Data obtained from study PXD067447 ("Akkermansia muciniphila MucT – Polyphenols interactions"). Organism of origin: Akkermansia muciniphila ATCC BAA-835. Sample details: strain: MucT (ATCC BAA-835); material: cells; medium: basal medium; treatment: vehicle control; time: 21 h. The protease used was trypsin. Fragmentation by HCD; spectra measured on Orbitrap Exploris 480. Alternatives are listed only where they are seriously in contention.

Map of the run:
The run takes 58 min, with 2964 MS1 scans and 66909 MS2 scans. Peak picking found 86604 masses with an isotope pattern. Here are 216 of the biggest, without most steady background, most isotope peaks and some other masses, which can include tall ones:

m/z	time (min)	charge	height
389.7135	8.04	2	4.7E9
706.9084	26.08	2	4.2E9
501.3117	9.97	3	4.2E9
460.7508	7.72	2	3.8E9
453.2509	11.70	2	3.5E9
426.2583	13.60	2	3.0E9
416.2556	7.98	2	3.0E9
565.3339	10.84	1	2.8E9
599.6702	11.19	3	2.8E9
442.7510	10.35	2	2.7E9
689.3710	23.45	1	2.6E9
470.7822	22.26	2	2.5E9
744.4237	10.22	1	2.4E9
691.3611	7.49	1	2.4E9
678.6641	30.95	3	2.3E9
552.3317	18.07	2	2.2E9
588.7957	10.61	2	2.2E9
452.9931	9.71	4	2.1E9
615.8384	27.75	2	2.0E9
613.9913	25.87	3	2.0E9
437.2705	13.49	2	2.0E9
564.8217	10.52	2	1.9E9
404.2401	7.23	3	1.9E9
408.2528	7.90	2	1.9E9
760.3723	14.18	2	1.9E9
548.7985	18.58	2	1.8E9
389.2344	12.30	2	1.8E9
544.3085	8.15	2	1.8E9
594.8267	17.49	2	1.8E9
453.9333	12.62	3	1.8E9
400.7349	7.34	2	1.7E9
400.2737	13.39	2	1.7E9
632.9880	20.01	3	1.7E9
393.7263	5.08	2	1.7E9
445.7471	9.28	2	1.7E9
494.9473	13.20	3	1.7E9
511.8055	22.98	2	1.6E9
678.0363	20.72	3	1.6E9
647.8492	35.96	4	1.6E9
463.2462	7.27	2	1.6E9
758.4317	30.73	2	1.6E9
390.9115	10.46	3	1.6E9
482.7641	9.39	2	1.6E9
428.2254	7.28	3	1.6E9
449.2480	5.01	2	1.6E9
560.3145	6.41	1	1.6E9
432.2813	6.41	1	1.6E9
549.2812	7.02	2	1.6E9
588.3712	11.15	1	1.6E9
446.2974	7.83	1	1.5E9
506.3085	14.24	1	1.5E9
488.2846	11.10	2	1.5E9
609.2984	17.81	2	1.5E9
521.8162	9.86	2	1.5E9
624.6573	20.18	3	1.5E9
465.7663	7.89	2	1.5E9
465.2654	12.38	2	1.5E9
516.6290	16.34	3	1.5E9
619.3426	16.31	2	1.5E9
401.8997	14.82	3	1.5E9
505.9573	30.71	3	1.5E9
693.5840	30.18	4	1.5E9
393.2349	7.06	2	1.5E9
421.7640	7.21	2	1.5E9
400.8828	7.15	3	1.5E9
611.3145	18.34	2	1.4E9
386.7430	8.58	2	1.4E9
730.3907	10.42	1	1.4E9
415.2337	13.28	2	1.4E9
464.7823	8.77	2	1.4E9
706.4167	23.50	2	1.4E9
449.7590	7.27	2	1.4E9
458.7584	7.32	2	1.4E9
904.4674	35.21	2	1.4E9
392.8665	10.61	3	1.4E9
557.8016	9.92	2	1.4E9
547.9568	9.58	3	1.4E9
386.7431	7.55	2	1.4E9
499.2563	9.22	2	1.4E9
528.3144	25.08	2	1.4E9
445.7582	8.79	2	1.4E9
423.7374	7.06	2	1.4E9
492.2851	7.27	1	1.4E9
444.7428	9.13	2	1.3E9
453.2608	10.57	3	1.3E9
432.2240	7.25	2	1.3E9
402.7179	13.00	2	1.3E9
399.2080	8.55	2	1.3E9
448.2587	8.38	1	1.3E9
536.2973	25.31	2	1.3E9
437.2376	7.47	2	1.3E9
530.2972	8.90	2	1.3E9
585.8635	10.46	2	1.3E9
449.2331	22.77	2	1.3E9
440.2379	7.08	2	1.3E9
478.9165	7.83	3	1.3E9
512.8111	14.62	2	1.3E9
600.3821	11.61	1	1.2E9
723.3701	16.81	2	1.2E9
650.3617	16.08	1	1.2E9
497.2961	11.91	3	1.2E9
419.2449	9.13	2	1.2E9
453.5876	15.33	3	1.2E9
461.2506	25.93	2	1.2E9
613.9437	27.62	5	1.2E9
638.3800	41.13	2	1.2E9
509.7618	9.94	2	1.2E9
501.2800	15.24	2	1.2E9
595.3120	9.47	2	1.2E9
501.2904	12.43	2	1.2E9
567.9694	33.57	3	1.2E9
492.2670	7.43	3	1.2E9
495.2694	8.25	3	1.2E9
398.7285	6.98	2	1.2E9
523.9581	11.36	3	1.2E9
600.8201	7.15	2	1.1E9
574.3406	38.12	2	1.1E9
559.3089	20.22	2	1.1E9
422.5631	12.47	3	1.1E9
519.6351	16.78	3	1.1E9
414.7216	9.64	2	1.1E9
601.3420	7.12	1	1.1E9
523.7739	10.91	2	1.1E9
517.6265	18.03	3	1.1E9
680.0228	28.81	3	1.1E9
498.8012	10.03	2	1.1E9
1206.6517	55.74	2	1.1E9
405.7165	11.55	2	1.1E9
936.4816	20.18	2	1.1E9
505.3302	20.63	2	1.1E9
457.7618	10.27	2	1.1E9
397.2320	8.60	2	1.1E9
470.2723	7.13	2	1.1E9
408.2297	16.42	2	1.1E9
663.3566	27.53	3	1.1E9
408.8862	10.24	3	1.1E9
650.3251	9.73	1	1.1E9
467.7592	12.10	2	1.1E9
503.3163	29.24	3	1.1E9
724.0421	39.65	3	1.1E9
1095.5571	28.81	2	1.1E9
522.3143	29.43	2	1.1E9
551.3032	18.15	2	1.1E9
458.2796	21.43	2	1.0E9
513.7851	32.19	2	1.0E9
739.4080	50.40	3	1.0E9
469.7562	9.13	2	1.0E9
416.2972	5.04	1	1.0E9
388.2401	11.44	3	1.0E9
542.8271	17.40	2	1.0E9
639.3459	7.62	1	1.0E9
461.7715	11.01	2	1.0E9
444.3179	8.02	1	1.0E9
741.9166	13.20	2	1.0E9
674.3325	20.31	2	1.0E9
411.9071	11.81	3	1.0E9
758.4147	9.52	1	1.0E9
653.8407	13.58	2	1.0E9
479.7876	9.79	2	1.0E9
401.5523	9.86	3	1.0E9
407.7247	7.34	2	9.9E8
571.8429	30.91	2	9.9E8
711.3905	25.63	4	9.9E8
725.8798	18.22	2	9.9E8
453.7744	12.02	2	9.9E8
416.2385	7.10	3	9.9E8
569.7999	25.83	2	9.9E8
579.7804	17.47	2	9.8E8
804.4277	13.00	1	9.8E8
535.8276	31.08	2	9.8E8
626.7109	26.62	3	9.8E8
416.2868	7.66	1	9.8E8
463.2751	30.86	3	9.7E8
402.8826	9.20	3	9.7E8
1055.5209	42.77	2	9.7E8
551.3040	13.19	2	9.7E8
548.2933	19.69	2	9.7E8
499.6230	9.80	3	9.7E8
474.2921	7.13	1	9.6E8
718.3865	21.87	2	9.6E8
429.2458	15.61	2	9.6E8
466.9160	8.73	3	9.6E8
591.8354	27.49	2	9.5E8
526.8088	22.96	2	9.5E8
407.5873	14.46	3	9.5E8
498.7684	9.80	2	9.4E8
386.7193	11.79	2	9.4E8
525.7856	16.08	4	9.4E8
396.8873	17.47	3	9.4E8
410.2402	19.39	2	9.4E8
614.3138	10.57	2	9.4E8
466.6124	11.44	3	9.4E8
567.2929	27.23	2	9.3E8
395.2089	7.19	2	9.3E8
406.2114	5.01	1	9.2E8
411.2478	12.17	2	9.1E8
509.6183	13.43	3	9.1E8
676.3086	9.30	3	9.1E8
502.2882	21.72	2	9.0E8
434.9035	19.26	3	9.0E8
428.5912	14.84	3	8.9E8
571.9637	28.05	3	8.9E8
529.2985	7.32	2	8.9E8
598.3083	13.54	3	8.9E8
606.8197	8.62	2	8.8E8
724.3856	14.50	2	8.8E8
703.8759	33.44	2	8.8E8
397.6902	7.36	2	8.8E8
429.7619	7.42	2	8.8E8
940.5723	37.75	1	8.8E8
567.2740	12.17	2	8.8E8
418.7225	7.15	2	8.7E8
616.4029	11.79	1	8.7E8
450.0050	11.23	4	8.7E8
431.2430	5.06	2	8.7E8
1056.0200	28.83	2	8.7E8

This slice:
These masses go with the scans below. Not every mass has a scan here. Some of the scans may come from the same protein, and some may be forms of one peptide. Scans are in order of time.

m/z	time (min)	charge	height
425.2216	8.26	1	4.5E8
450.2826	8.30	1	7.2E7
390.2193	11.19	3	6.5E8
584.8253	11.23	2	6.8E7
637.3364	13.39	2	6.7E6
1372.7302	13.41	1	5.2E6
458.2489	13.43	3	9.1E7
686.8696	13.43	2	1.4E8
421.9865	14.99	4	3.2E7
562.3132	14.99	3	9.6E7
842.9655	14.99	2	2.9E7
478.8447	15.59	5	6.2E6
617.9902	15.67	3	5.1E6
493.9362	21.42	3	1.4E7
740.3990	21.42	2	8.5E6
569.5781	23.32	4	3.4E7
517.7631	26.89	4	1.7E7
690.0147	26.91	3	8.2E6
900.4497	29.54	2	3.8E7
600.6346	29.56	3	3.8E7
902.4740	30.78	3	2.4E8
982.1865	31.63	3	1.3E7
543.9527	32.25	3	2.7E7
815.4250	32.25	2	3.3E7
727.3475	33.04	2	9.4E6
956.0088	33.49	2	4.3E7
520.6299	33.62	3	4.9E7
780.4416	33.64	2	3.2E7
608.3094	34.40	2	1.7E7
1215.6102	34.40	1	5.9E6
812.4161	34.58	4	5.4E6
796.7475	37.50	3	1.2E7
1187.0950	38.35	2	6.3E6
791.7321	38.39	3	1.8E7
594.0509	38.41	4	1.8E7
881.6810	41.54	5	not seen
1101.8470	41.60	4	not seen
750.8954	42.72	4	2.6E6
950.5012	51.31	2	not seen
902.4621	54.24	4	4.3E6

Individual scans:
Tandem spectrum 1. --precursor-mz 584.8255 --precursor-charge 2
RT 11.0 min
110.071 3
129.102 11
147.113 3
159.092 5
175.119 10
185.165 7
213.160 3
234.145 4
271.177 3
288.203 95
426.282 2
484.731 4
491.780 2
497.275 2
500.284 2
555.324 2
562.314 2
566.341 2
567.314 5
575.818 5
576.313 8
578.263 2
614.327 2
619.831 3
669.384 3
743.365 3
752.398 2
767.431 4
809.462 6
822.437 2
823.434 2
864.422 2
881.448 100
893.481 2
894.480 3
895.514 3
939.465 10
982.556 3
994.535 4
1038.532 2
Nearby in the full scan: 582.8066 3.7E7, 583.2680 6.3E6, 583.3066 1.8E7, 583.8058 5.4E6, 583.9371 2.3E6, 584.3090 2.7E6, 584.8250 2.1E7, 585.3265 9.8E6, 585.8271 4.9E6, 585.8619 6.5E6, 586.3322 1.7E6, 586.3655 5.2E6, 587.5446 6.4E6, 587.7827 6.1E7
Peak assignments: 175.119 = y1, 185.165 = a2, 213.160 = b2, 271.177 = y2-NH3, 288.203 = y2, 426.282 = b4, 500.284 = y4, 555.324 = b5, 575.818 = parent-H2O++, 576.313 = parent-NH3++, 614.327 = y5, 743.365 = y6, 864.422 = b8-NH3, 881.448 = b8, 939.465 = y8-NH3, 994.535 = b9, 1038.532 = y9-NH3
Best match: LVGRENPDLR (prob. 99%)
From: HlyC/CorC family transporter (Amuc_0555, B2UP23)

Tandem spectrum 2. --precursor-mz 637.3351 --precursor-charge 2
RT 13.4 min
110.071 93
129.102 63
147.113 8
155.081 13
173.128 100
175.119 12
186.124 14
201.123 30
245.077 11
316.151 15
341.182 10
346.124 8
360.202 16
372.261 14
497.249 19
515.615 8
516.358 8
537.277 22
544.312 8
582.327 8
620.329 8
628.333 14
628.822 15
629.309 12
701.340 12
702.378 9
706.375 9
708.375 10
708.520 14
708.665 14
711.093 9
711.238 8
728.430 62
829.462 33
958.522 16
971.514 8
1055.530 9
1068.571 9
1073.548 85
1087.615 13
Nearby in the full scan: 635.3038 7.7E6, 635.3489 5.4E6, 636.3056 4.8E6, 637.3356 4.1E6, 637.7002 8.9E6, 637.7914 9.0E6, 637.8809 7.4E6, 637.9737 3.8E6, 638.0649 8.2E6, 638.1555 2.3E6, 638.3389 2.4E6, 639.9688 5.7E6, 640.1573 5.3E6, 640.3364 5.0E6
Peak assignments: 129.102 = y1-H2O, 147.113 = y1, 173.128 = a2, 201.123 = b2, 245.077 = DE internal, 316.151 = b3, 341.182 = PDK internal, 346.124 = DET internal, 537.277 = y10++, 582.327 = PDKIGA internal, 628.333 = parent-H2O++, 628.822 = parent-NH3++, 728.430 = y7, 958.522 = y9, 1055.530 = y10-H2O, 1073.548 = y10
Best match: TVDETPDKIGAK (prob. 99%)
From: Threonine--tRNA ligase (thrS, B2UMJ4)

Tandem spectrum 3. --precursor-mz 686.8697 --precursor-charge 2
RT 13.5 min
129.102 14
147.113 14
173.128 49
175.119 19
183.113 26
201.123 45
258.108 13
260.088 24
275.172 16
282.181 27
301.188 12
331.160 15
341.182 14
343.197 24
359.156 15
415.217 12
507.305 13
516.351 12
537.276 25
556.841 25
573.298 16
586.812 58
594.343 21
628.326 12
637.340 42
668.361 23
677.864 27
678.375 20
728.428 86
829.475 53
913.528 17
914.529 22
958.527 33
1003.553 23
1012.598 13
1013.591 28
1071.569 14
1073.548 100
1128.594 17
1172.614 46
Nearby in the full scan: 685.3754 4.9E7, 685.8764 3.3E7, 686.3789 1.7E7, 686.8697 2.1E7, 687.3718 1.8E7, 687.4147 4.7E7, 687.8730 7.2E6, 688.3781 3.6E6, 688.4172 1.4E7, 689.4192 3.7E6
Compared with scan 2, the neutral mass is about 99.07 Da heavier. Shared peaks include scan 2's y1, y7, y9, y10 and y10++. Shifted by that mass: that scan's b3 to 415.217 (b4 here).
Peak assignments: 129.102 = y1-H2O, 147.113 = y1, 173.128 = a2, 183.113 = b2-H2O, 201.123 = b2, 275.172 = y3, 282.181 = b3-H2O, 341.182 = PDK internal, 415.217 = b4, 516.351 = y5, 537.276 = y10++, 586.812 = y11++, 628.326 = y12-H2O++, 637.340 = y12++, 677.864 = parent-H2O++, 728.428 = y7, 829.475 = y8, 958.527 = y9, 1073.548 = y10, 1172.614 = y11
Best match: VTVDETPDKIGAK (prob. 99%)
From: Threonine--tRNA ligase (thrS, B2UMJ4)

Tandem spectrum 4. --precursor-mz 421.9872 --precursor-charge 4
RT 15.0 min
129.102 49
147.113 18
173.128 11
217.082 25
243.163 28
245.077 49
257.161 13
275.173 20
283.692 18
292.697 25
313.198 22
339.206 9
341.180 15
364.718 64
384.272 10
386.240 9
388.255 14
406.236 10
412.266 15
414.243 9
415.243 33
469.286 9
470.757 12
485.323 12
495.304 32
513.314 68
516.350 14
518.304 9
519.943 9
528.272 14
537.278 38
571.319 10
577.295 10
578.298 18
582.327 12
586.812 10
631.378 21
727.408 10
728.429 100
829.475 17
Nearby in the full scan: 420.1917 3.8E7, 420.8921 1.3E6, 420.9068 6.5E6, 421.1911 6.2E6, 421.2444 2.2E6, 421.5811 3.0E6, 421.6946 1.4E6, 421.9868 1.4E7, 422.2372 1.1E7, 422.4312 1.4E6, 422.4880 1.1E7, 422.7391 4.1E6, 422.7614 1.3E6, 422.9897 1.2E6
Against scan 3, this peptide measures about 312.19 Da heavier. The peaks in common include that scan's y1, y3, y5, y7, y8, y10++ and y11++. Shifted by that mass: that scan's b2 to 513.314 (b5 here), b4 to 727.408 (b7 here).
Peak assignments: 129.102 = a2, 147.113 = y1, 217.082 = DE-CO internal, 245.077 = DE internal, 257.161 = b5++, 275.173 = y3, 313.198 = b3, 341.180 = PDK internal, 364.718 = y7++, 384.272 = a4, 388.255 = y4, 406.236 = y8-H2O++, 412.266 = b4, 415.243 = y8++, 470.757 = y9-H2O++, 495.304 = b5-H2O, 513.314 = b5, 516.350 = y5, 528.272 = y10-H2O++, 537.278 = y10++, 578.298 = y11-NH3++, 582.327 = PDKIGA internal, 586.812 = y11++, 631.378 = y6, 727.408 = b7, 728.429 = y7, 829.475 = y8
Best match: GVRVTVDETPDKIGAK (prob. 99%)
From: Threonine--tRNA ligase (thrS, B2UMJ4)

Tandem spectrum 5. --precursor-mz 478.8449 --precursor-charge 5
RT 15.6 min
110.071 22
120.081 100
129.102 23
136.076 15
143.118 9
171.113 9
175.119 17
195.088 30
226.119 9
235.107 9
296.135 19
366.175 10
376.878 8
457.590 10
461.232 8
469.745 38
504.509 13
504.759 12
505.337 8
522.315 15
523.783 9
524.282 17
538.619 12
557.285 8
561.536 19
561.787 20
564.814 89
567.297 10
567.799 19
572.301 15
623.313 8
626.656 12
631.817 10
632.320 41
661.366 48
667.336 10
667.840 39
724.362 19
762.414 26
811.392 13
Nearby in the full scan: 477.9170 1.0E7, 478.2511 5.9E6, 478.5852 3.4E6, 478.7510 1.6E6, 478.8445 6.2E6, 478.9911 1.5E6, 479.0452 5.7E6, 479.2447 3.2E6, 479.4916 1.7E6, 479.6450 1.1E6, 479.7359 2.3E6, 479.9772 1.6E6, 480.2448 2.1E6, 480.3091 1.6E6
Peak assignments: 110.071 = Imm-H, 120.081 = Imm-F, 136.076 = Imm-Y, 175.119 = y1, 235.107 = a2, 366.175 = DLH internal, 376.878 = y9+++, 457.590 = y11+++, 538.619 = y14+++, 564.814 = y9++, 572.301 = y15+++, 626.656 = y16+++
Best match: FDLHYTGADNKPHRPVMVHR (prob. 90%)
From: Threonine--tRNA ligase (thrS, B2UMJ4)

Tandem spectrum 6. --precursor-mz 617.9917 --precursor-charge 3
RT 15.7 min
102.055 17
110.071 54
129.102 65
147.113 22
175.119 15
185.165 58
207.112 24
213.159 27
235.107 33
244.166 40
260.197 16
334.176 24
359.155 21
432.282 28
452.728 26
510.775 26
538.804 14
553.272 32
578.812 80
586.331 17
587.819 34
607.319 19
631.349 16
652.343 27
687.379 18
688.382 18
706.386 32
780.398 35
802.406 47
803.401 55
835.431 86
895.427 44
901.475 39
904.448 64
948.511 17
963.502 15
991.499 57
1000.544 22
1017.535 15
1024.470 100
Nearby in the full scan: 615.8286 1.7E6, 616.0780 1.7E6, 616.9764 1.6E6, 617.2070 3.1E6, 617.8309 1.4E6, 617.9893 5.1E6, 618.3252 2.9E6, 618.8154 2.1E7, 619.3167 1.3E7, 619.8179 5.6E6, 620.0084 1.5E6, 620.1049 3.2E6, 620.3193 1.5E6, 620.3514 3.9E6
Peak assignments: 102.055 = Imm-E, 175.119 = y1, 452.728 = y8++, 607.319 = b5, 631.349 = y5, 688.382 = b6-H2O, 706.386 = b6, 803.401 = y7, 835.431 = b7, 904.448 = y8, 948.511 = b8, 1017.535 = y9
Best match: SRVYTVEITGDEQKAR (prob. 90%)
From: Uncharacterized protein (Amuc_0533, B2UP01)
Likely co-fragmented peptide: SFVVDTPEGKR/2 at m/z 617.83, with 235.107 = b2, 334.176 = b3, 586.331 = y5, 687.379 = y6, 802.406 = y7, 901.475 = y8, 1000.544 = y9

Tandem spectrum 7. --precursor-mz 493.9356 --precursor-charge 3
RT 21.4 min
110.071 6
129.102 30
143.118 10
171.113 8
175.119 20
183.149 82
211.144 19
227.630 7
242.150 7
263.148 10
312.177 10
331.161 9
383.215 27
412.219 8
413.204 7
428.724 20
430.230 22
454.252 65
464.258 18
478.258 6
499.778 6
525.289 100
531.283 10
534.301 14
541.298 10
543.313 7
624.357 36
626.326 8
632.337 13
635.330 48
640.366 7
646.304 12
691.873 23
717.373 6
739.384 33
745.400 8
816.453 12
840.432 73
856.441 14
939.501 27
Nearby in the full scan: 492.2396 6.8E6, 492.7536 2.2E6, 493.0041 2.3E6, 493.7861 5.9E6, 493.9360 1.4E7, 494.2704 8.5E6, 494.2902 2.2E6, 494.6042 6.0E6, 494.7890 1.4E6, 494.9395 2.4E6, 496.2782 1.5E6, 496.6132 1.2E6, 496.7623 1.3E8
Peak assignments: 110.071 = Imm-H, 143.118 = VA-CO internal, 171.113 = VA internal, 175.119 = y1, 183.149 = a2, 211.144 = b2, 227.630 = y4++, 242.150 = VAA internal, 263.148 = y5++, 312.177 = y2, 331.161 = SDK internal, 383.215 = y3, 413.204 = b4, 428.724 = b8++, 430.230 = SDKV internal, 454.252 = y4, 478.258 = b9++, 525.289 = y5, 534.301 = y10++, 541.298 = b5, 624.357 = y6, 626.326 = y12-H2O++, 635.330 = y12++, 640.366 = b6, 691.873 = y13++, 739.384 = y7, 840.432 = y8, 856.441 = b8, 939.501 = y9
Best match: PISDKVTDVAAAHR (prob. 99%)
From: Threonine--tRNA ligase (thrS, B2UMJ4)

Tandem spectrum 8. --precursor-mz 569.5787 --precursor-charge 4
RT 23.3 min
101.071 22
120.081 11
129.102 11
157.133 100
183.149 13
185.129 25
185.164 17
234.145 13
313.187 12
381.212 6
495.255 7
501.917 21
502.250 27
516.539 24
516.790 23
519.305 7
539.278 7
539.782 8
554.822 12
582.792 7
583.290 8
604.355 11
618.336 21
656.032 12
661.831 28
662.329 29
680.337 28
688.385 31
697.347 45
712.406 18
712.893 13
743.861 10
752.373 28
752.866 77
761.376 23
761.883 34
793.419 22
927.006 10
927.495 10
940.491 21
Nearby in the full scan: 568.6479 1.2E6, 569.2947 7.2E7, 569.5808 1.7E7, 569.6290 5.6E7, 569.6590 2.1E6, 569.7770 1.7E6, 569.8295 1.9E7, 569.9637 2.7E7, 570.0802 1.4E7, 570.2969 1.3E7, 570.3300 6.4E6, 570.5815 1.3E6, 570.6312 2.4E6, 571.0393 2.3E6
Peak assignments: 185.164 = a2, 516.539 = y20++++, 516.790 = y20++++ isotope, 519.305 = y10++, 554.822 = y11++, 604.355 = y12++, 618.336 = y18+++, 656.032 = y19+++, 688.385 = y20+++, 927.006 = y18++
Best match: VLPISDKVTDVAAAHRTALAAR (prob. 90%)
From: Threonine--tRNA ligase (thrS, B2UMJ4)
Likely co-fragmented peptide: AIQAGTSHFLGQNFSK/3 at m/z 569.29, with 185.129 = b2, 234.145 = y2, 313.187 = b3, 381.212 = y3, 495.255 = y4, 680.337 = y6, 793.419 = y7, 940.491 = y8

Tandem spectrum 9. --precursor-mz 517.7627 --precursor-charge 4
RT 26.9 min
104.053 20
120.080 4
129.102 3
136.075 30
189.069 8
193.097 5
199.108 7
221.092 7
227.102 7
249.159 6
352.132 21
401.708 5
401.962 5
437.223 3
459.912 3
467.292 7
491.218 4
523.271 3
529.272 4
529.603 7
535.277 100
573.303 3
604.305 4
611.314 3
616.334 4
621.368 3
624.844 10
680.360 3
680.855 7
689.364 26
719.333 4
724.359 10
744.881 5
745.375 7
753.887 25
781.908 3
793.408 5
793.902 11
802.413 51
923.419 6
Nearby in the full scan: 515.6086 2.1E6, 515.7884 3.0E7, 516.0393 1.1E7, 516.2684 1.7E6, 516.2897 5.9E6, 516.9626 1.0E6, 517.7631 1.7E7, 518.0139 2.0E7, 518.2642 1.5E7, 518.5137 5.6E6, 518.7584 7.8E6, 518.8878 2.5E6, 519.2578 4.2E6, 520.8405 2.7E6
Peak assignments: 104.053 = Imm-M, 136.075 = Imm-Y, 189.069 = b2, 193.097 = GY-CO internal, 199.108 = PE-CO internal, 221.092 = GY internal, 227.102 = PE internal, 352.132 = b3, 459.912 = y11+++, 467.292 = y7++, 535.277 = y13+++, 616.334 = y10-NH3++, 624.844 = y10++, 680.360 = y11-H2O++, 680.855 = y11-NH3++, 689.364 = y11++, 744.881 = y12-H2O++, 745.375 = y12-NH3++, 753.887 = y12++, 793.408 = y13-H2O++, 793.902 = y13-NH3++, 802.413 = y13++
Best match: MGYIPEEGEELRIGRYR (prob. 90%)
From: HlyC/CorC family transporter (Amuc_0555, B2UP23)
Likely co-fragmented peptide: IGFDLGGSDR/2 at m/z 518.76, with 491.218 = y5, 604.305 = y6, 719.333 = y7, 923.419 = y9

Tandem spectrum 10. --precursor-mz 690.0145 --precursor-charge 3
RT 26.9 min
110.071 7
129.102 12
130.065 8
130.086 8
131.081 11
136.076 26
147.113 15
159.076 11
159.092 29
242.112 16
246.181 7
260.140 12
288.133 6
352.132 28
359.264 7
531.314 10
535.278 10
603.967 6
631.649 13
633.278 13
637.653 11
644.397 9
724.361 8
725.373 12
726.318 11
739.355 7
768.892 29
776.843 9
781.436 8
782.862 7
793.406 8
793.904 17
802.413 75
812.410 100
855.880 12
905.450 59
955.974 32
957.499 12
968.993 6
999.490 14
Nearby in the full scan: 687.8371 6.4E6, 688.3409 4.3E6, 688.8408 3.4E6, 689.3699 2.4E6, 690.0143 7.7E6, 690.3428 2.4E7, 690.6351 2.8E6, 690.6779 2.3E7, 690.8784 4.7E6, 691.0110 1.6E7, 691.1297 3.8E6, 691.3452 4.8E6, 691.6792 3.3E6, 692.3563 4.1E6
Peak assignments: 136.076 = Imm-Y, 352.132 = b3, 793.406 = y13-H2O++, 793.904 = y13-NH3++, 802.413 = y13++, 968.993 = y16++
Best match: MGYIPEEGEELRIGRYR (prob. 60%)
From: HlyC/CorC family transporter (Amuc_0555, B2UP23), if the peptide is right

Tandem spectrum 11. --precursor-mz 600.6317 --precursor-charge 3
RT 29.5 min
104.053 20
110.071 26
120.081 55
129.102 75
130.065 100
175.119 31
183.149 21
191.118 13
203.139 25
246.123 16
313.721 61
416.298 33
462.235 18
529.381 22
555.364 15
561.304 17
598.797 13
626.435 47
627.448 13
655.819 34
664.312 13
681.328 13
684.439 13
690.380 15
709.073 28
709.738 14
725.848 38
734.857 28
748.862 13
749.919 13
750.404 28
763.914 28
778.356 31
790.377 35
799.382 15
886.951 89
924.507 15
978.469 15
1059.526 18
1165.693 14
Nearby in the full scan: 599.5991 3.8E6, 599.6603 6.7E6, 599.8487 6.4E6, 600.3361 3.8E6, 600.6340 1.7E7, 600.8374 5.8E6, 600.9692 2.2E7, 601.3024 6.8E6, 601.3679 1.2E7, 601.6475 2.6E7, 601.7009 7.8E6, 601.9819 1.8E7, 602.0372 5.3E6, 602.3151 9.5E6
Peak assignments: 110.071 = Imm-H, 120.081 = Imm-F, 191.118 = a2, 203.139 = y2, 462.235 = b4, 561.304 = b5, 598.797 = b11++, 655.819 = b12++, 664.312 = b6, 748.862 = b13++, 778.356 = b7, 790.377 = b14-H2O++, 799.382 = b14++, 1059.526 = b10
Best match: FAKDVCNPAIHNWTIA (prob. 90%)
From: Uncharacterized protein (Amuc_0533, B2UP01)

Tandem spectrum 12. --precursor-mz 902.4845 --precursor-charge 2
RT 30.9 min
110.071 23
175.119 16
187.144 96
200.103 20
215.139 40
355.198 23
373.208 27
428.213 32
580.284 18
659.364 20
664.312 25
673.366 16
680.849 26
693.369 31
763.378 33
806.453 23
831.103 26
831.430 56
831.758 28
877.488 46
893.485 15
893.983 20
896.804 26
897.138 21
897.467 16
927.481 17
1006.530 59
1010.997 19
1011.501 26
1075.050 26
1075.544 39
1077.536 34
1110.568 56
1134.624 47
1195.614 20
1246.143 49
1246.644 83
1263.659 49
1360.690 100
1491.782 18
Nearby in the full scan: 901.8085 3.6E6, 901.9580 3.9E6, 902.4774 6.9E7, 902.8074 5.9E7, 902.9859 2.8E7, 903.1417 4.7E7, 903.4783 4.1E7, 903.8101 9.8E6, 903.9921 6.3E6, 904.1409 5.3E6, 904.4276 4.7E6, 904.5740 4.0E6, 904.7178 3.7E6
Peak assignments: 175.119 = y1, 200.103 = b3, 428.213 = b5, 580.284 = y4, 693.369 = y5, 806.453 = y6, 877.488 = y7, 893.485 = parent-H2O++, 893.983 = parent-H2O++ isotope, 927.481 = b9, 1006.530 = y8, 1134.624 = y9, 1246.644 = y10-NH3, 1263.659 = y10, 1491.782 = y12
Best match: AGALDLEKEAILQNYR (prob. 99%)
From: Uncharacterized protein (Amuc_0533, B2UP01)
Likely co-fragmented peptide: TITGIAKEIGHSHPSVSNIVGEMTAR/3 at m/z 902.47, with 215.139 = b2, 373.208 = b4, 664.312 = y6, 763.378 = y7, 1077.536 = y10, 1360.690 = y13

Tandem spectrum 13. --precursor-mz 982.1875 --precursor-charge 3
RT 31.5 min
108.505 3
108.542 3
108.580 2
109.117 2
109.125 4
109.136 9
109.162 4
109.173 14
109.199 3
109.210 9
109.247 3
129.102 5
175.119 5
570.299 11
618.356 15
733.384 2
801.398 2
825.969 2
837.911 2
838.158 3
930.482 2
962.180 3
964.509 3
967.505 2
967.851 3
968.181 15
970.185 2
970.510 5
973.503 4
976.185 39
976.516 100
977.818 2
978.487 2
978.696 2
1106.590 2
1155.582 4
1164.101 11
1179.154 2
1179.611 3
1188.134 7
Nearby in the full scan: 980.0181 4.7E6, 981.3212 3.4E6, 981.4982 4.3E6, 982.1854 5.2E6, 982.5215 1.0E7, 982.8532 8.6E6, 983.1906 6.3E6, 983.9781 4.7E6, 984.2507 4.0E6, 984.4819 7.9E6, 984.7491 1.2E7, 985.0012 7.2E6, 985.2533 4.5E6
Peak assignments: 175.119 = y1, 570.299 = b5, 618.356 = y6, 733.384 = y7, 930.482 = y17++, 976.185 = parent-H2O+++, 976.516 = parent-NH3+++, 1106.590 = b19++, 1155.582 = b20-NH3++, 1164.101 = b20++, 1179.611 = y21-NH3++, 1188.134 = y21++
Best match: NARLDRVPYMLVLGQREAEDGTVSVR (prob. 60%)
From: Threonine--tRNA ligase (thrS, B2UMJ4), if the peptide is right

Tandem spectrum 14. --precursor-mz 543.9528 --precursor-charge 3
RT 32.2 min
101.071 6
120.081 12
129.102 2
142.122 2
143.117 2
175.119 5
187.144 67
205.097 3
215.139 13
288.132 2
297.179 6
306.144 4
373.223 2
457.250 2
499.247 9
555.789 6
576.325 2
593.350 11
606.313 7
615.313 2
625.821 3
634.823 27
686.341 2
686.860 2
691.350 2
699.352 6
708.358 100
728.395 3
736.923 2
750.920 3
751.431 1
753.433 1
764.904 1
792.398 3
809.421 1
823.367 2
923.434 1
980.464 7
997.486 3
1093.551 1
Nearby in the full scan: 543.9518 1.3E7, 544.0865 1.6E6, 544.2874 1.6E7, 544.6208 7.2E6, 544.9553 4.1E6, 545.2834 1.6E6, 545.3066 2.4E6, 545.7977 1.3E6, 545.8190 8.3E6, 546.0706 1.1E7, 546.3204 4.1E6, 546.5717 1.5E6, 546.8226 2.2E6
Peak assignments: 120.081 = Imm-F, 175.119 = y1, 187.144 = a2, 205.097 = FG internal, 215.139 = b2, 288.132 = FGT-H2O internal, 297.179 = y4++, 306.144 = FGT internal, 499.247 = y8++, 555.789 = y9++, 576.325 = y4-NH3, 593.350 = y4, 606.313 = y10++, 625.821 = y11-H2O++, 634.823 = y11++, 691.350 = y5-NH3, 699.352 = y12-H2O++, 708.358 = y12++, 764.904 = y13++, 792.398 = y6-NH3, 809.421 = y6, 923.434 = y7-NH3, 980.464 = y8-NH3, 997.486 = y8, 1093.551 = y9-NH3
Best match: TIFGTLGMTDYRVR (prob. 99%)
From: Threonine--tRNA ligase (thrS, B2UMJ4)

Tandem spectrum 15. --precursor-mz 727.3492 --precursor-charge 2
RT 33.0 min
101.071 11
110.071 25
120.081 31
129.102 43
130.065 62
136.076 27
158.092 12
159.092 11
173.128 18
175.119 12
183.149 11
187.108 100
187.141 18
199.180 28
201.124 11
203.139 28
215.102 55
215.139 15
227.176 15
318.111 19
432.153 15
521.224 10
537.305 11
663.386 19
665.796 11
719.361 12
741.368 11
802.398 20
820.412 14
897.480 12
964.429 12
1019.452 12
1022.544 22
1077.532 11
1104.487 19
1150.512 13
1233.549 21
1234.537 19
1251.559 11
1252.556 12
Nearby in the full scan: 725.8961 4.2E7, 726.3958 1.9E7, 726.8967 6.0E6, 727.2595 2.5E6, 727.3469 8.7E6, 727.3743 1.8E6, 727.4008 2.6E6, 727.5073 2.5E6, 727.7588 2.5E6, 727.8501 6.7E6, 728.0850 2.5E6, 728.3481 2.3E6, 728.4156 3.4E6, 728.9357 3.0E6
Peak assignments: 110.071 = Imm-H, 159.092 = Imm-W, 187.108 = a2, 203.139 = y2, 215.102 = b2, 215.139 = TI internal, 318.111 = b3, 432.153 = b4, 719.361 = PAIHNW internal, 741.368 = y6, 964.429 = b9, 1022.544 = y9, 1150.512 = b10, 1233.549 = b11-H2O, 1234.537 = b11-NH3, 1251.559 = b11, 1252.556 = b11 isotope
Best match: DVCNPAIHNWTIA (prob. 99%)
From: Uncharacterized protein (Amuc_0533, B2UP01)

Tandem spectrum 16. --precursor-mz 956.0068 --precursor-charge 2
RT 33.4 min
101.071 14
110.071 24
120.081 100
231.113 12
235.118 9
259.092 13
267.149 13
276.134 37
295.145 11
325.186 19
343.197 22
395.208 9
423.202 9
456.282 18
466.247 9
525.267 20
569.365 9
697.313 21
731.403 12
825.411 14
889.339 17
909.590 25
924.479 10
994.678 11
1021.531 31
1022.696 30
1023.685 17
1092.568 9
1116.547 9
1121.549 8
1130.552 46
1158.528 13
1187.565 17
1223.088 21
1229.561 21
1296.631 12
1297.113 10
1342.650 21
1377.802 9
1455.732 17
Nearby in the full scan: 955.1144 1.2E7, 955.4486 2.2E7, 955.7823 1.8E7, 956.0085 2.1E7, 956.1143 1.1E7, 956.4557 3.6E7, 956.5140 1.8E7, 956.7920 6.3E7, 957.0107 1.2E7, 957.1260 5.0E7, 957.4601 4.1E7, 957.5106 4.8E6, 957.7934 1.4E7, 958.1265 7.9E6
Peak assignments: 101.071 = Imm-Q, 259.092 = y2-H2O, 325.186 = b3-H2O, 343.197 = b3, 456.282 = b4, 569.365 = b5, 889.339 = y7, 909.590 = b8, 1158.528 = y9, 1229.561 = y10, 1342.650 = y11, 1377.802 = b12, 1455.732 = y12
Best match: ITQILLARLPEEQEEE (prob. 99%)
From: HlyC/CorC family transporter (Amuc_0555, B2UP23)

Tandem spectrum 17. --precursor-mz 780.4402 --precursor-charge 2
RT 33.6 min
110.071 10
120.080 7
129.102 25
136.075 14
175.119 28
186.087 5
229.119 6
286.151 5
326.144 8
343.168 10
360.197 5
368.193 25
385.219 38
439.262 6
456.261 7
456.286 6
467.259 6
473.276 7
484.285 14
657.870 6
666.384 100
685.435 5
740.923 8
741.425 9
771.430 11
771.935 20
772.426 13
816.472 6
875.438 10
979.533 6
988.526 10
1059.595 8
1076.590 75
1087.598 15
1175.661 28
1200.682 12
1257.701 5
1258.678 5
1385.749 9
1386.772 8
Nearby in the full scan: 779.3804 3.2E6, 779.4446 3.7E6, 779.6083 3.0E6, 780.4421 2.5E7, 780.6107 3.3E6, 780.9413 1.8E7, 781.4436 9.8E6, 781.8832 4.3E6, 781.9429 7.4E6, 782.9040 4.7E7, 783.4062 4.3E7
Peak assignments: 136.075 = Imm-Y, 175.119 = y1, 186.087 = GQ internal, 229.119 = b2, 286.151 = y2-NH3, 343.168 = y3-NH3, 360.197 = y3, 368.193 = b3-NH3, 385.219 = b3, 456.261 = y4-NH3, 467.259 = b4-NH3, 473.276 = y4, 484.285 = b4, 657.870 = y11-NH3++, 666.384 = y11++, 685.435 = y6, 771.430 = parent-H2O++, 771.935 = parent-NH3++, 816.472 = y7, 875.438 = b7, 979.533 = y8, 988.526 = b8, 1059.595 = a9, 1076.590 = y9, 1087.598 = b9, 1175.661 = y10, 1200.682 = b10, 1257.701 = b11, 1385.749 = b12
Best match: LDRVPYMLVLGQR (prob. 99%)
From: Threonine--tRNA ligase (thrS, B2UMJ4)

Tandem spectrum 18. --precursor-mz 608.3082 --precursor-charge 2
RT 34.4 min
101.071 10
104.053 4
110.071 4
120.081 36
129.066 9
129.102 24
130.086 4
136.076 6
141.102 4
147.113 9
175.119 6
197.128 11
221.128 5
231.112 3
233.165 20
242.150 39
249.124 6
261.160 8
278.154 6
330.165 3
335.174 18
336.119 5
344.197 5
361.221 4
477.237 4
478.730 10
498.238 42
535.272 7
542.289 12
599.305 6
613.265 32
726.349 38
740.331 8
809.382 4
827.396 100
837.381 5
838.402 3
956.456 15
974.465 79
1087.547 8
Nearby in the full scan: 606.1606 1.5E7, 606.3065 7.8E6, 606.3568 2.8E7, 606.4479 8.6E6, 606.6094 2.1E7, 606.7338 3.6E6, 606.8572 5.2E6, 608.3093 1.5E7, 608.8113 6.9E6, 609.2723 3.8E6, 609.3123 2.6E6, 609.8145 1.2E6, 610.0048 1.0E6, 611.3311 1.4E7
Peak assignments: 101.071 = a2, 104.053 = Imm-M, 120.081 = Imm-F, 129.066 = b2, 129.102 = y1-H2O, 130.086 = y1-NH3, 136.076 = Imm-Y, 147.113 = y1, 221.128 = FT-CO internal, 231.112 = FT-H2O internal, 233.165 = LF-CO internal, 242.150 = b3, 249.124 = FT internal, 261.160 = LF internal, 278.154 = y2, 330.165 = TID internal, 335.174 = y3, 336.119 = DYG internal, 477.237 = FTID internal, 478.730 = y8-H2O++, 498.238 = y4, 535.272 = y9-H2O++, 599.305 = parent-H2O++, 613.265 = y5, 726.349 = y6, 809.382 = y7-H2O, 827.396 = y7, 956.456 = y8-H2O, 974.465 = y8, 1087.547 = y9
Best match: GALFTIDYGMK (prob. 99%)
From: Uncharacterized protein (Amuc_0533, B2UP01)

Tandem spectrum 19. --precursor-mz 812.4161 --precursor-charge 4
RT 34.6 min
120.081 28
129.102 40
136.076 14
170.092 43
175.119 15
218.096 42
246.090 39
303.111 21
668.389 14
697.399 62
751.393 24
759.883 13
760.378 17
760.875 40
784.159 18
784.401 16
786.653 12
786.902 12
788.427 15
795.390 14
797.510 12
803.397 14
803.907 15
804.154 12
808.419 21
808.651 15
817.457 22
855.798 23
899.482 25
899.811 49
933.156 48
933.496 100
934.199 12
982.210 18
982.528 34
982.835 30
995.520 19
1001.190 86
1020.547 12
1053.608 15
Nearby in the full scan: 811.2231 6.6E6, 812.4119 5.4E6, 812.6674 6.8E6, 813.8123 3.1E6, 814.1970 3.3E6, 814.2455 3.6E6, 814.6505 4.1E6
Peak assignments: 120.081 = Imm-F, 136.076 = Imm-Y, 175.119 = y1, 218.096 = a2, 246.090 = b2, 303.111 = b3, 817.457 = y22+++, 855.798 = y23+++, 899.482 = y24+++, 899.811 = y24+++ isotope, 933.156 = y25+++, 933.496 = y25+++ isotope, 1001.190 = y27+++
Best match: NMGFTMDGLKITQRVYVFGQGDKETLAAR (prob. 90%)
From: Uncharacterized protein (Amuc_0533, B2UP01)

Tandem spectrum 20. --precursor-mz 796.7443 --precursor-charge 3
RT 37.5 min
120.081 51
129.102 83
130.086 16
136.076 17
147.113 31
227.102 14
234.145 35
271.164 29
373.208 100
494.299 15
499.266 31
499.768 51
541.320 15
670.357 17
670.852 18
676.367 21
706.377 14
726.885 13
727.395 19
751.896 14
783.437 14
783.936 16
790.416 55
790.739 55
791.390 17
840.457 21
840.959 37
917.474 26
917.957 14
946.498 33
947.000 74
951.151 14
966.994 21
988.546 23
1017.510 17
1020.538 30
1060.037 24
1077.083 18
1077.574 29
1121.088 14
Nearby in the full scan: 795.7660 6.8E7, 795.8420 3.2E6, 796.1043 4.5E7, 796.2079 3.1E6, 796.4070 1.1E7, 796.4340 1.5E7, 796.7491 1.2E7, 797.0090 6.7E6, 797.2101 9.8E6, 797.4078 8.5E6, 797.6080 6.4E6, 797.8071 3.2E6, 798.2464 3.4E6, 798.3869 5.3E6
Peak assignments: -
Best match: no confident match

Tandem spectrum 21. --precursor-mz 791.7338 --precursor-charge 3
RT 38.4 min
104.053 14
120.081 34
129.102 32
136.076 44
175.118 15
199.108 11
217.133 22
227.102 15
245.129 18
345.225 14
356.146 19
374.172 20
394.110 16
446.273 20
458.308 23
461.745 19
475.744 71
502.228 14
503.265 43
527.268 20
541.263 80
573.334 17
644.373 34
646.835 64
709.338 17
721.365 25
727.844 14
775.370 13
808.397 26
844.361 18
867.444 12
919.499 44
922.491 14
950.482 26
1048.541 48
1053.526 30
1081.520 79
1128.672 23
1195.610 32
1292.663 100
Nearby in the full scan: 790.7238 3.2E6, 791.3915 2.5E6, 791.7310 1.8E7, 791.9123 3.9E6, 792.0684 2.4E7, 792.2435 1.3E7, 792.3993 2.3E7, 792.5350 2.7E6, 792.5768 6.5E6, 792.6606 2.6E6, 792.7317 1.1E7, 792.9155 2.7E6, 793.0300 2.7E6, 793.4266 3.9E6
Peak assignments: 104.053 = Imm-M, 120.081 = Imm-F, 175.118 = y1, 217.133 = PF-CO internal, 245.129 = PF internal, 345.225 = y3, 374.172 = PFE internal, 458.308 = y4, 475.744 = b9++, 502.228 = PFEQ internal, 541.263 = b10++, 573.334 = y5, 644.373 = y6, 646.835 = y11++, 709.338 = b6, 727.844 = b13++, 919.499 = y8, 922.491 = a9, 950.482 = b9, 1048.541 = y9, 1053.526 = a10, 1081.520 = b10, 1195.610 = y10, 1292.663 = y11
Best match: HRDKGDLGAMPFEQFADLVAR (prob. 99%)
From: Threonine--tRNA ligase (thrS, B2UMJ4)

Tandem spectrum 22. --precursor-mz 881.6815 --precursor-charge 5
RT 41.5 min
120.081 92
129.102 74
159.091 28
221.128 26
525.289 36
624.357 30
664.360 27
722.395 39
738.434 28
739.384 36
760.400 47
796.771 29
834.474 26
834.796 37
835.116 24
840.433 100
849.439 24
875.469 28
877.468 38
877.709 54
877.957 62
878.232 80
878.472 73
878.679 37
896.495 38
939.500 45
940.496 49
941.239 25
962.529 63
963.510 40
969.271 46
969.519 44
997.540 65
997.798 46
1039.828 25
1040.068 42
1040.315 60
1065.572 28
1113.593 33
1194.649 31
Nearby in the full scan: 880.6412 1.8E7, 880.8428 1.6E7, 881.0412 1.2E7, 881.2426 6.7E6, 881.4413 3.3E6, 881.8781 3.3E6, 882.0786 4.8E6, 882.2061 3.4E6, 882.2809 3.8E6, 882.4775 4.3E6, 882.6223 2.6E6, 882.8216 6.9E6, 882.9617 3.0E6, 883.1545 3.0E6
Relative to scan 7, this peptide measures about 2924.59 Da heavier. Recurring here: scan 7's y5, y6, y7, y8 and y9.
Peak assignments: 120.081 = Imm-F, 159.091 = Imm-W, 221.128 = a2, 525.289 = y5, 624.357 = y6, 739.384 = y7, 760.400 = b13++, 796.771 = y22+++, 834.474 = y23+++, 840.433 = y8, 896.495 = y24+++, 939.500 = y9, 940.496 = y9 isotope, 962.529 = y26+++, 1194.649 = y22++
Best match: FTGLLIEHFEGKFPTWLSPEQVRVLPISDKVTDVAAAHR (prob. 60%)
From: Threonine--tRNA ligase (thrS, B2UMJ4), if the peptide is right

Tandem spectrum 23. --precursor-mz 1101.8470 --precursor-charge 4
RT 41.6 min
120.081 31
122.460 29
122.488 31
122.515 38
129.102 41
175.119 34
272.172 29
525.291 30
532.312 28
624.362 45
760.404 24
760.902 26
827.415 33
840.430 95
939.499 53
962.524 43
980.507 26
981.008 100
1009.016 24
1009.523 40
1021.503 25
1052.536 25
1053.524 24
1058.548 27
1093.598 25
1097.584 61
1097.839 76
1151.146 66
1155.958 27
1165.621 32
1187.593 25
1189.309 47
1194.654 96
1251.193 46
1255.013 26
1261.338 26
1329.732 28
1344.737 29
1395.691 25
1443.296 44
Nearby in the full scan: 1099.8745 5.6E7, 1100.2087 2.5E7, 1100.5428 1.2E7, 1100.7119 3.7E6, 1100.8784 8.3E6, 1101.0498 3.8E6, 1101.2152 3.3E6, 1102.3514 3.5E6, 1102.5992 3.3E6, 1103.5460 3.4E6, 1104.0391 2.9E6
Compared with scan 7, the neutral mass is about 2924.57 Da heavier. Recurring here: scan 7's y1, y5, y6, y8 and y9.
Peak assignments: 120.081 = Imm-F, 175.119 = y1, 525.291 = y5, 532.312 = b5, 624.362 = y6, 760.404 = b13++, 760.902 = b13++ isotope, 840.430 = y8, 939.499 = y9, 962.524 = y26+++, 1009.016 = b17++, 1009.523 = b17++ isotope, 1052.536 = b18++, 1058.548 = b9, 1093.598 = y20-H2O++, 1097.584 = parent-NH3++++, 1097.839 = parent-NH3++++ isotope, 1151.146 = y21++, 1155.958 = b30+++, 1187.593 = b10, 1194.654 = y22++, 1251.193 = y23++, 1443.296 = y26++
Best match: FTGLLIEHFEGKFPTWLSPEQVRVLPISDKVTDVAAAHR (prob. 90%)
From: Threonine--tRNA ligase (thrS, B2UMJ4)

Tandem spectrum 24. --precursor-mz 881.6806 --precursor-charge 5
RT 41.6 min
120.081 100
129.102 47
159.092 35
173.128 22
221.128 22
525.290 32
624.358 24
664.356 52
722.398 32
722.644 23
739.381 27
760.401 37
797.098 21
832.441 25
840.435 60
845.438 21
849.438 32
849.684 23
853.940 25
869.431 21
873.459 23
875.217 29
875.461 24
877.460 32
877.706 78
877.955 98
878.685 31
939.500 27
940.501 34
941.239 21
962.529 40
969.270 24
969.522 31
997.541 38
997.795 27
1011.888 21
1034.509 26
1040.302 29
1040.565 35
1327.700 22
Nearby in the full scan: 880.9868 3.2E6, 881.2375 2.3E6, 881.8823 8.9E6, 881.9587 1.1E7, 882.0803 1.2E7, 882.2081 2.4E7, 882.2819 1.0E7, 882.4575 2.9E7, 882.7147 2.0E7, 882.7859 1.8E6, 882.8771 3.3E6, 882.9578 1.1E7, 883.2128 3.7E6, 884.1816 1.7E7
Same neutral mass as scan 23, at another charge and at about the same time. Recurring here: that scan's b13++, y5, y6, y8, y9 and y26+++.
Peak assignments: 120.081 = Imm-F, 159.092 = Imm-W, 221.128 = a2, 525.290 = y5, 624.358 = y6, 739.381 = y7, 760.401 = b13++, 840.435 = y8, 939.500 = y9, 962.529 = y26+++, 1040.565 = b9-H2O
Best match: FTGLLIEHFEGKFPTWLSPEQVRVLPISDKVTDVAAAHR (prob. 60%)
From: Threonine--tRNA ligase (thrS, B2UMJ4), if the peptide is right

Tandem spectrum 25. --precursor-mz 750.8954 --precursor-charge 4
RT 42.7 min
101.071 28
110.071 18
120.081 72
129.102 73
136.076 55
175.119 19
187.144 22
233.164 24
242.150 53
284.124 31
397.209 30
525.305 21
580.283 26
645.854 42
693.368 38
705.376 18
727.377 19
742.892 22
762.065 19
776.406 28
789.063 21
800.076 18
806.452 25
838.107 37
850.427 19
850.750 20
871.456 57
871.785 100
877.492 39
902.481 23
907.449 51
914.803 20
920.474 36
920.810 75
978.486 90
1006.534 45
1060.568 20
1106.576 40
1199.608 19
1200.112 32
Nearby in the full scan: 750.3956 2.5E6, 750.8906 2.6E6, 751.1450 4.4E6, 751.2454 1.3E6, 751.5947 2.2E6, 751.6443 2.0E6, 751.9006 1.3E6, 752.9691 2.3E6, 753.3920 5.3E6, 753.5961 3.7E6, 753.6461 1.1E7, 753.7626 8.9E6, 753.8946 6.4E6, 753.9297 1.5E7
Against scan 12, this peptide measures about 1196.60 Da heavier. Recurring here: scan 12's y1, y4, y5, y6, y7 and y8.
Peak assignments: 101.071 = a2, 120.081 = Imm-F, 136.076 = Imm-Y, 175.119 = y1, 242.150 = b3, 580.283 = y4, 693.368 = y5, 800.076 = y21+++, 806.452 = y6, 871.456 = y23+++, 871.785 = y23+++ isotope, 877.492 = y7, 902.481 = y16++, 920.474 = y24+++, 920.810 = y24+++ isotope, 1006.534 = y8, 1060.568 = y19++, 1199.608 = y21++, 1200.112 = y21++ isotope
Best match: GALFTIDYGMKAGALDLEKEAILQNYR (prob. 90%)
From: Uncharacterized protein (Amuc_0533, B2UP01)

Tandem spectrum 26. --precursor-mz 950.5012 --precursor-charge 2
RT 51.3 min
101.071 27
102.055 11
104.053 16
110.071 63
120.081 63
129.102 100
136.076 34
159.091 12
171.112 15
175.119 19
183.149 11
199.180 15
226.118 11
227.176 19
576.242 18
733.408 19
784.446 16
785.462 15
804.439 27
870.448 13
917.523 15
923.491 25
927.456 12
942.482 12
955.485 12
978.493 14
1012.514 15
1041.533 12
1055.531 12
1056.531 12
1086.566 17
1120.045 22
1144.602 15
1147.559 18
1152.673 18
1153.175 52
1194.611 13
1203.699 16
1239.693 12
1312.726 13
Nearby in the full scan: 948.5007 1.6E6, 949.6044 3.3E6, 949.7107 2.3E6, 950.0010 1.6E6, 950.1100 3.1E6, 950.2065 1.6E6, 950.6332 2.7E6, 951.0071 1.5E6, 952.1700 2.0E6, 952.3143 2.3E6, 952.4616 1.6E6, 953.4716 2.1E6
Peak assignments: -
Best match: none found

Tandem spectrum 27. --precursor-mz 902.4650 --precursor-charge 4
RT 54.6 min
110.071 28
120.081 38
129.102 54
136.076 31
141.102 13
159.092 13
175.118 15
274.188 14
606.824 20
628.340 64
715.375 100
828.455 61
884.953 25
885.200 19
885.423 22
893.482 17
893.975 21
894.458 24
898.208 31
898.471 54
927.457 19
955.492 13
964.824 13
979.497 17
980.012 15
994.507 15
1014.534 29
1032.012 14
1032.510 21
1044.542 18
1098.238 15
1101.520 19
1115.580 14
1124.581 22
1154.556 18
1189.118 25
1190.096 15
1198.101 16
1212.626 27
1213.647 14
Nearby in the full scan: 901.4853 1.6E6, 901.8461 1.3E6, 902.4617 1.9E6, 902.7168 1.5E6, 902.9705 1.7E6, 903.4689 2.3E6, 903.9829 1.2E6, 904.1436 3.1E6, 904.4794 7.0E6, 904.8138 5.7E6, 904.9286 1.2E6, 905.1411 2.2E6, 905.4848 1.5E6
Peak assignments: 110.071 = Imm-H, 120.081 = Imm-F, 141.102 = a2, 159.092 = Imm-W, 175.118 = y1, 274.188 = y2, 606.824 = y10++, 628.340 = y5, 715.375 = y6, 828.455 = y7, 884.953 = b16-H2O++, 898.208 = parent-NH3++++, 964.824 = b25+++, 979.497 = y16++, 1014.534 = y8, 1032.012 = b18++, 1032.510 = b18++ isotope, 1115.580 = y9, 1124.581 = b20++, 1198.101 = b21++, 1212.626 = y10, 1213.647 = y20++
Best match: APFGSMERFTGLLIEHFEGKFPTWLSPEQVR (prob. 90%)
From: Threonine--tRNA ligase (thrS, B2UMJ4)

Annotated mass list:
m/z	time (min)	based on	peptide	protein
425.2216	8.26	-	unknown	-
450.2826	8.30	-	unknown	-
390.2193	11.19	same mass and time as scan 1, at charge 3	LVGRENPDLR	HlyC/CorC family transporter (B2UP23)
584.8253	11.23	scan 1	LVGRENPDLR	HlyC/CorC family transporter (B2UP23)
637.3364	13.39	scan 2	TVDETPDKIGAK	thrS
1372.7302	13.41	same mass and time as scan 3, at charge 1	VTVDETPDKIGAK	thrS
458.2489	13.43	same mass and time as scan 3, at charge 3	VTVDETPDKIGAK	thrS
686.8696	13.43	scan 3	VTVDETPDKIGAK	thrS
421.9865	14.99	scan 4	GVRVTVDETPDKIGAK	thrS
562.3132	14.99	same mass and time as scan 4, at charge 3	GVRVTVDETPDKIGAK	thrS
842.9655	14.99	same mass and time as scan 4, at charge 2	GVRVTVDETPDKIGAK	thrS
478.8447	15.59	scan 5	FDLHYTGADNKPHRPVMVHR	thrS
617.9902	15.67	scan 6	SRVYTVEITGDEQKAR	Uncharacterized protein (B2UP01)
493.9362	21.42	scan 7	PISDKVTDVAAAHR	thrS
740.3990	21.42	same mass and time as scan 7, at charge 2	PISDKVTDVAAAHR	thrS
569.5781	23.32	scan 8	VLPISDKVTDVAAAHRTALAAR	thrS
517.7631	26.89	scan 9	MGYIPEEGEELRIGRYR	HlyC/CorC family transporter (B2UP23)
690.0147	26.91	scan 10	MGYIPEEGEELRIGRYR (uncertain)	HlyC/CorC family transporter (B2UP23), if the peptide is right
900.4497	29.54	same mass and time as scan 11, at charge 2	FAKDVCNPAIHNWTIA	Uncharacterized protein (B2UP01)
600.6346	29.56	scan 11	FAKDVCNPAIHNWTIA	Uncharacterized protein (B2UP01)
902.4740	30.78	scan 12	AGALDLEKEAILQNYR	Uncharacterized protein (B2UP01)
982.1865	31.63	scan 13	NARLDRVPYMLVLGQREAEDGTVSVR (uncertain)	thrS, if the peptide is right
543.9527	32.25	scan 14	TIFGTLGMTDYRVR	thrS
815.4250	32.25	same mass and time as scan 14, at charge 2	TIFGTLGMTDYRVR	thrS
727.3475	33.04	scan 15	DVCNPAIHNWTIA	Uncharacterized protein (B2UP01)
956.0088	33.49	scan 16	ITQILLARLPEEQEEE	HlyC/CorC family transporter (B2UP23)
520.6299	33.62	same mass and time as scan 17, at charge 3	LDRVPYMLVLGQR	thrS
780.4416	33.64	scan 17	LDRVPYMLVLGQR	thrS
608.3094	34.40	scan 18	GALFTIDYGMK	Uncharacterized protein (B2UP01)
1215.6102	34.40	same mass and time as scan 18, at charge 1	GALFTIDYGMK	Uncharacterized protein (B2UP01)
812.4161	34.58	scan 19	NMGFTMDGLKITQRVYVFGQGDKETLAAR	Uncharacterized protein (B2UP01)
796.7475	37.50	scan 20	unknown	-
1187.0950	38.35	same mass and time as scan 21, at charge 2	HRDKGDLGAMPFEQFADLVAR	thrS
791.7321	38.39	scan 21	HRDKGDLGAMPFEQFADLVAR	thrS
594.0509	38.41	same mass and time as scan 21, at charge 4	HRDKGDLGAMPFEQFADLVAR	thrS
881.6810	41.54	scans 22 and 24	FTGLLIEHFEGKFPTWLSPEQVRVLPISDKVTDVAAAHR (uncertain)	thrS, if the peptide is right
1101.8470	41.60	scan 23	FTGLLIEHFEGKFPTWLSPEQVRVLPISDKVTDVAAAHR	thrS
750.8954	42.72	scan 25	GALFTIDYGMKAGALDLEKEAILQNYR	Uncharacterized protein (B2UP01)
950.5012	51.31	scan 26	unknown	-
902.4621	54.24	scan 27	APFGSMERFTGLLIEHFEGKFPTWLSPEQVR	thrS

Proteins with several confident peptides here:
- Scans 1, 9 and 16: 3 peptides of HlyC/CorC family transporter (Amuc_0555, B2UP23). These scans cover residues 279-288, 401-417 and 428-443 of its 443 residues. Scan 10 may belong here too.
- Scans 2, 3, 4, 5, 7, 8, 14, 17, 21, 23 and 27: 11 peptides of Threonine--tRNA ligase (thrS, B2UMJ4). These scans cover residues 392-405, 482-570, 576-588 and 599-619 of its 630 residues. Scans 13, 22 and 24 may belong here too.
- Scans 6, 11, 12, 15, 18, 19 and 25: 7 peptides of Uncharacterized protein (Amuc_0533, B2UP01). These scans cover residues 53-68, 93-119 and 123-167 of its 167 residues.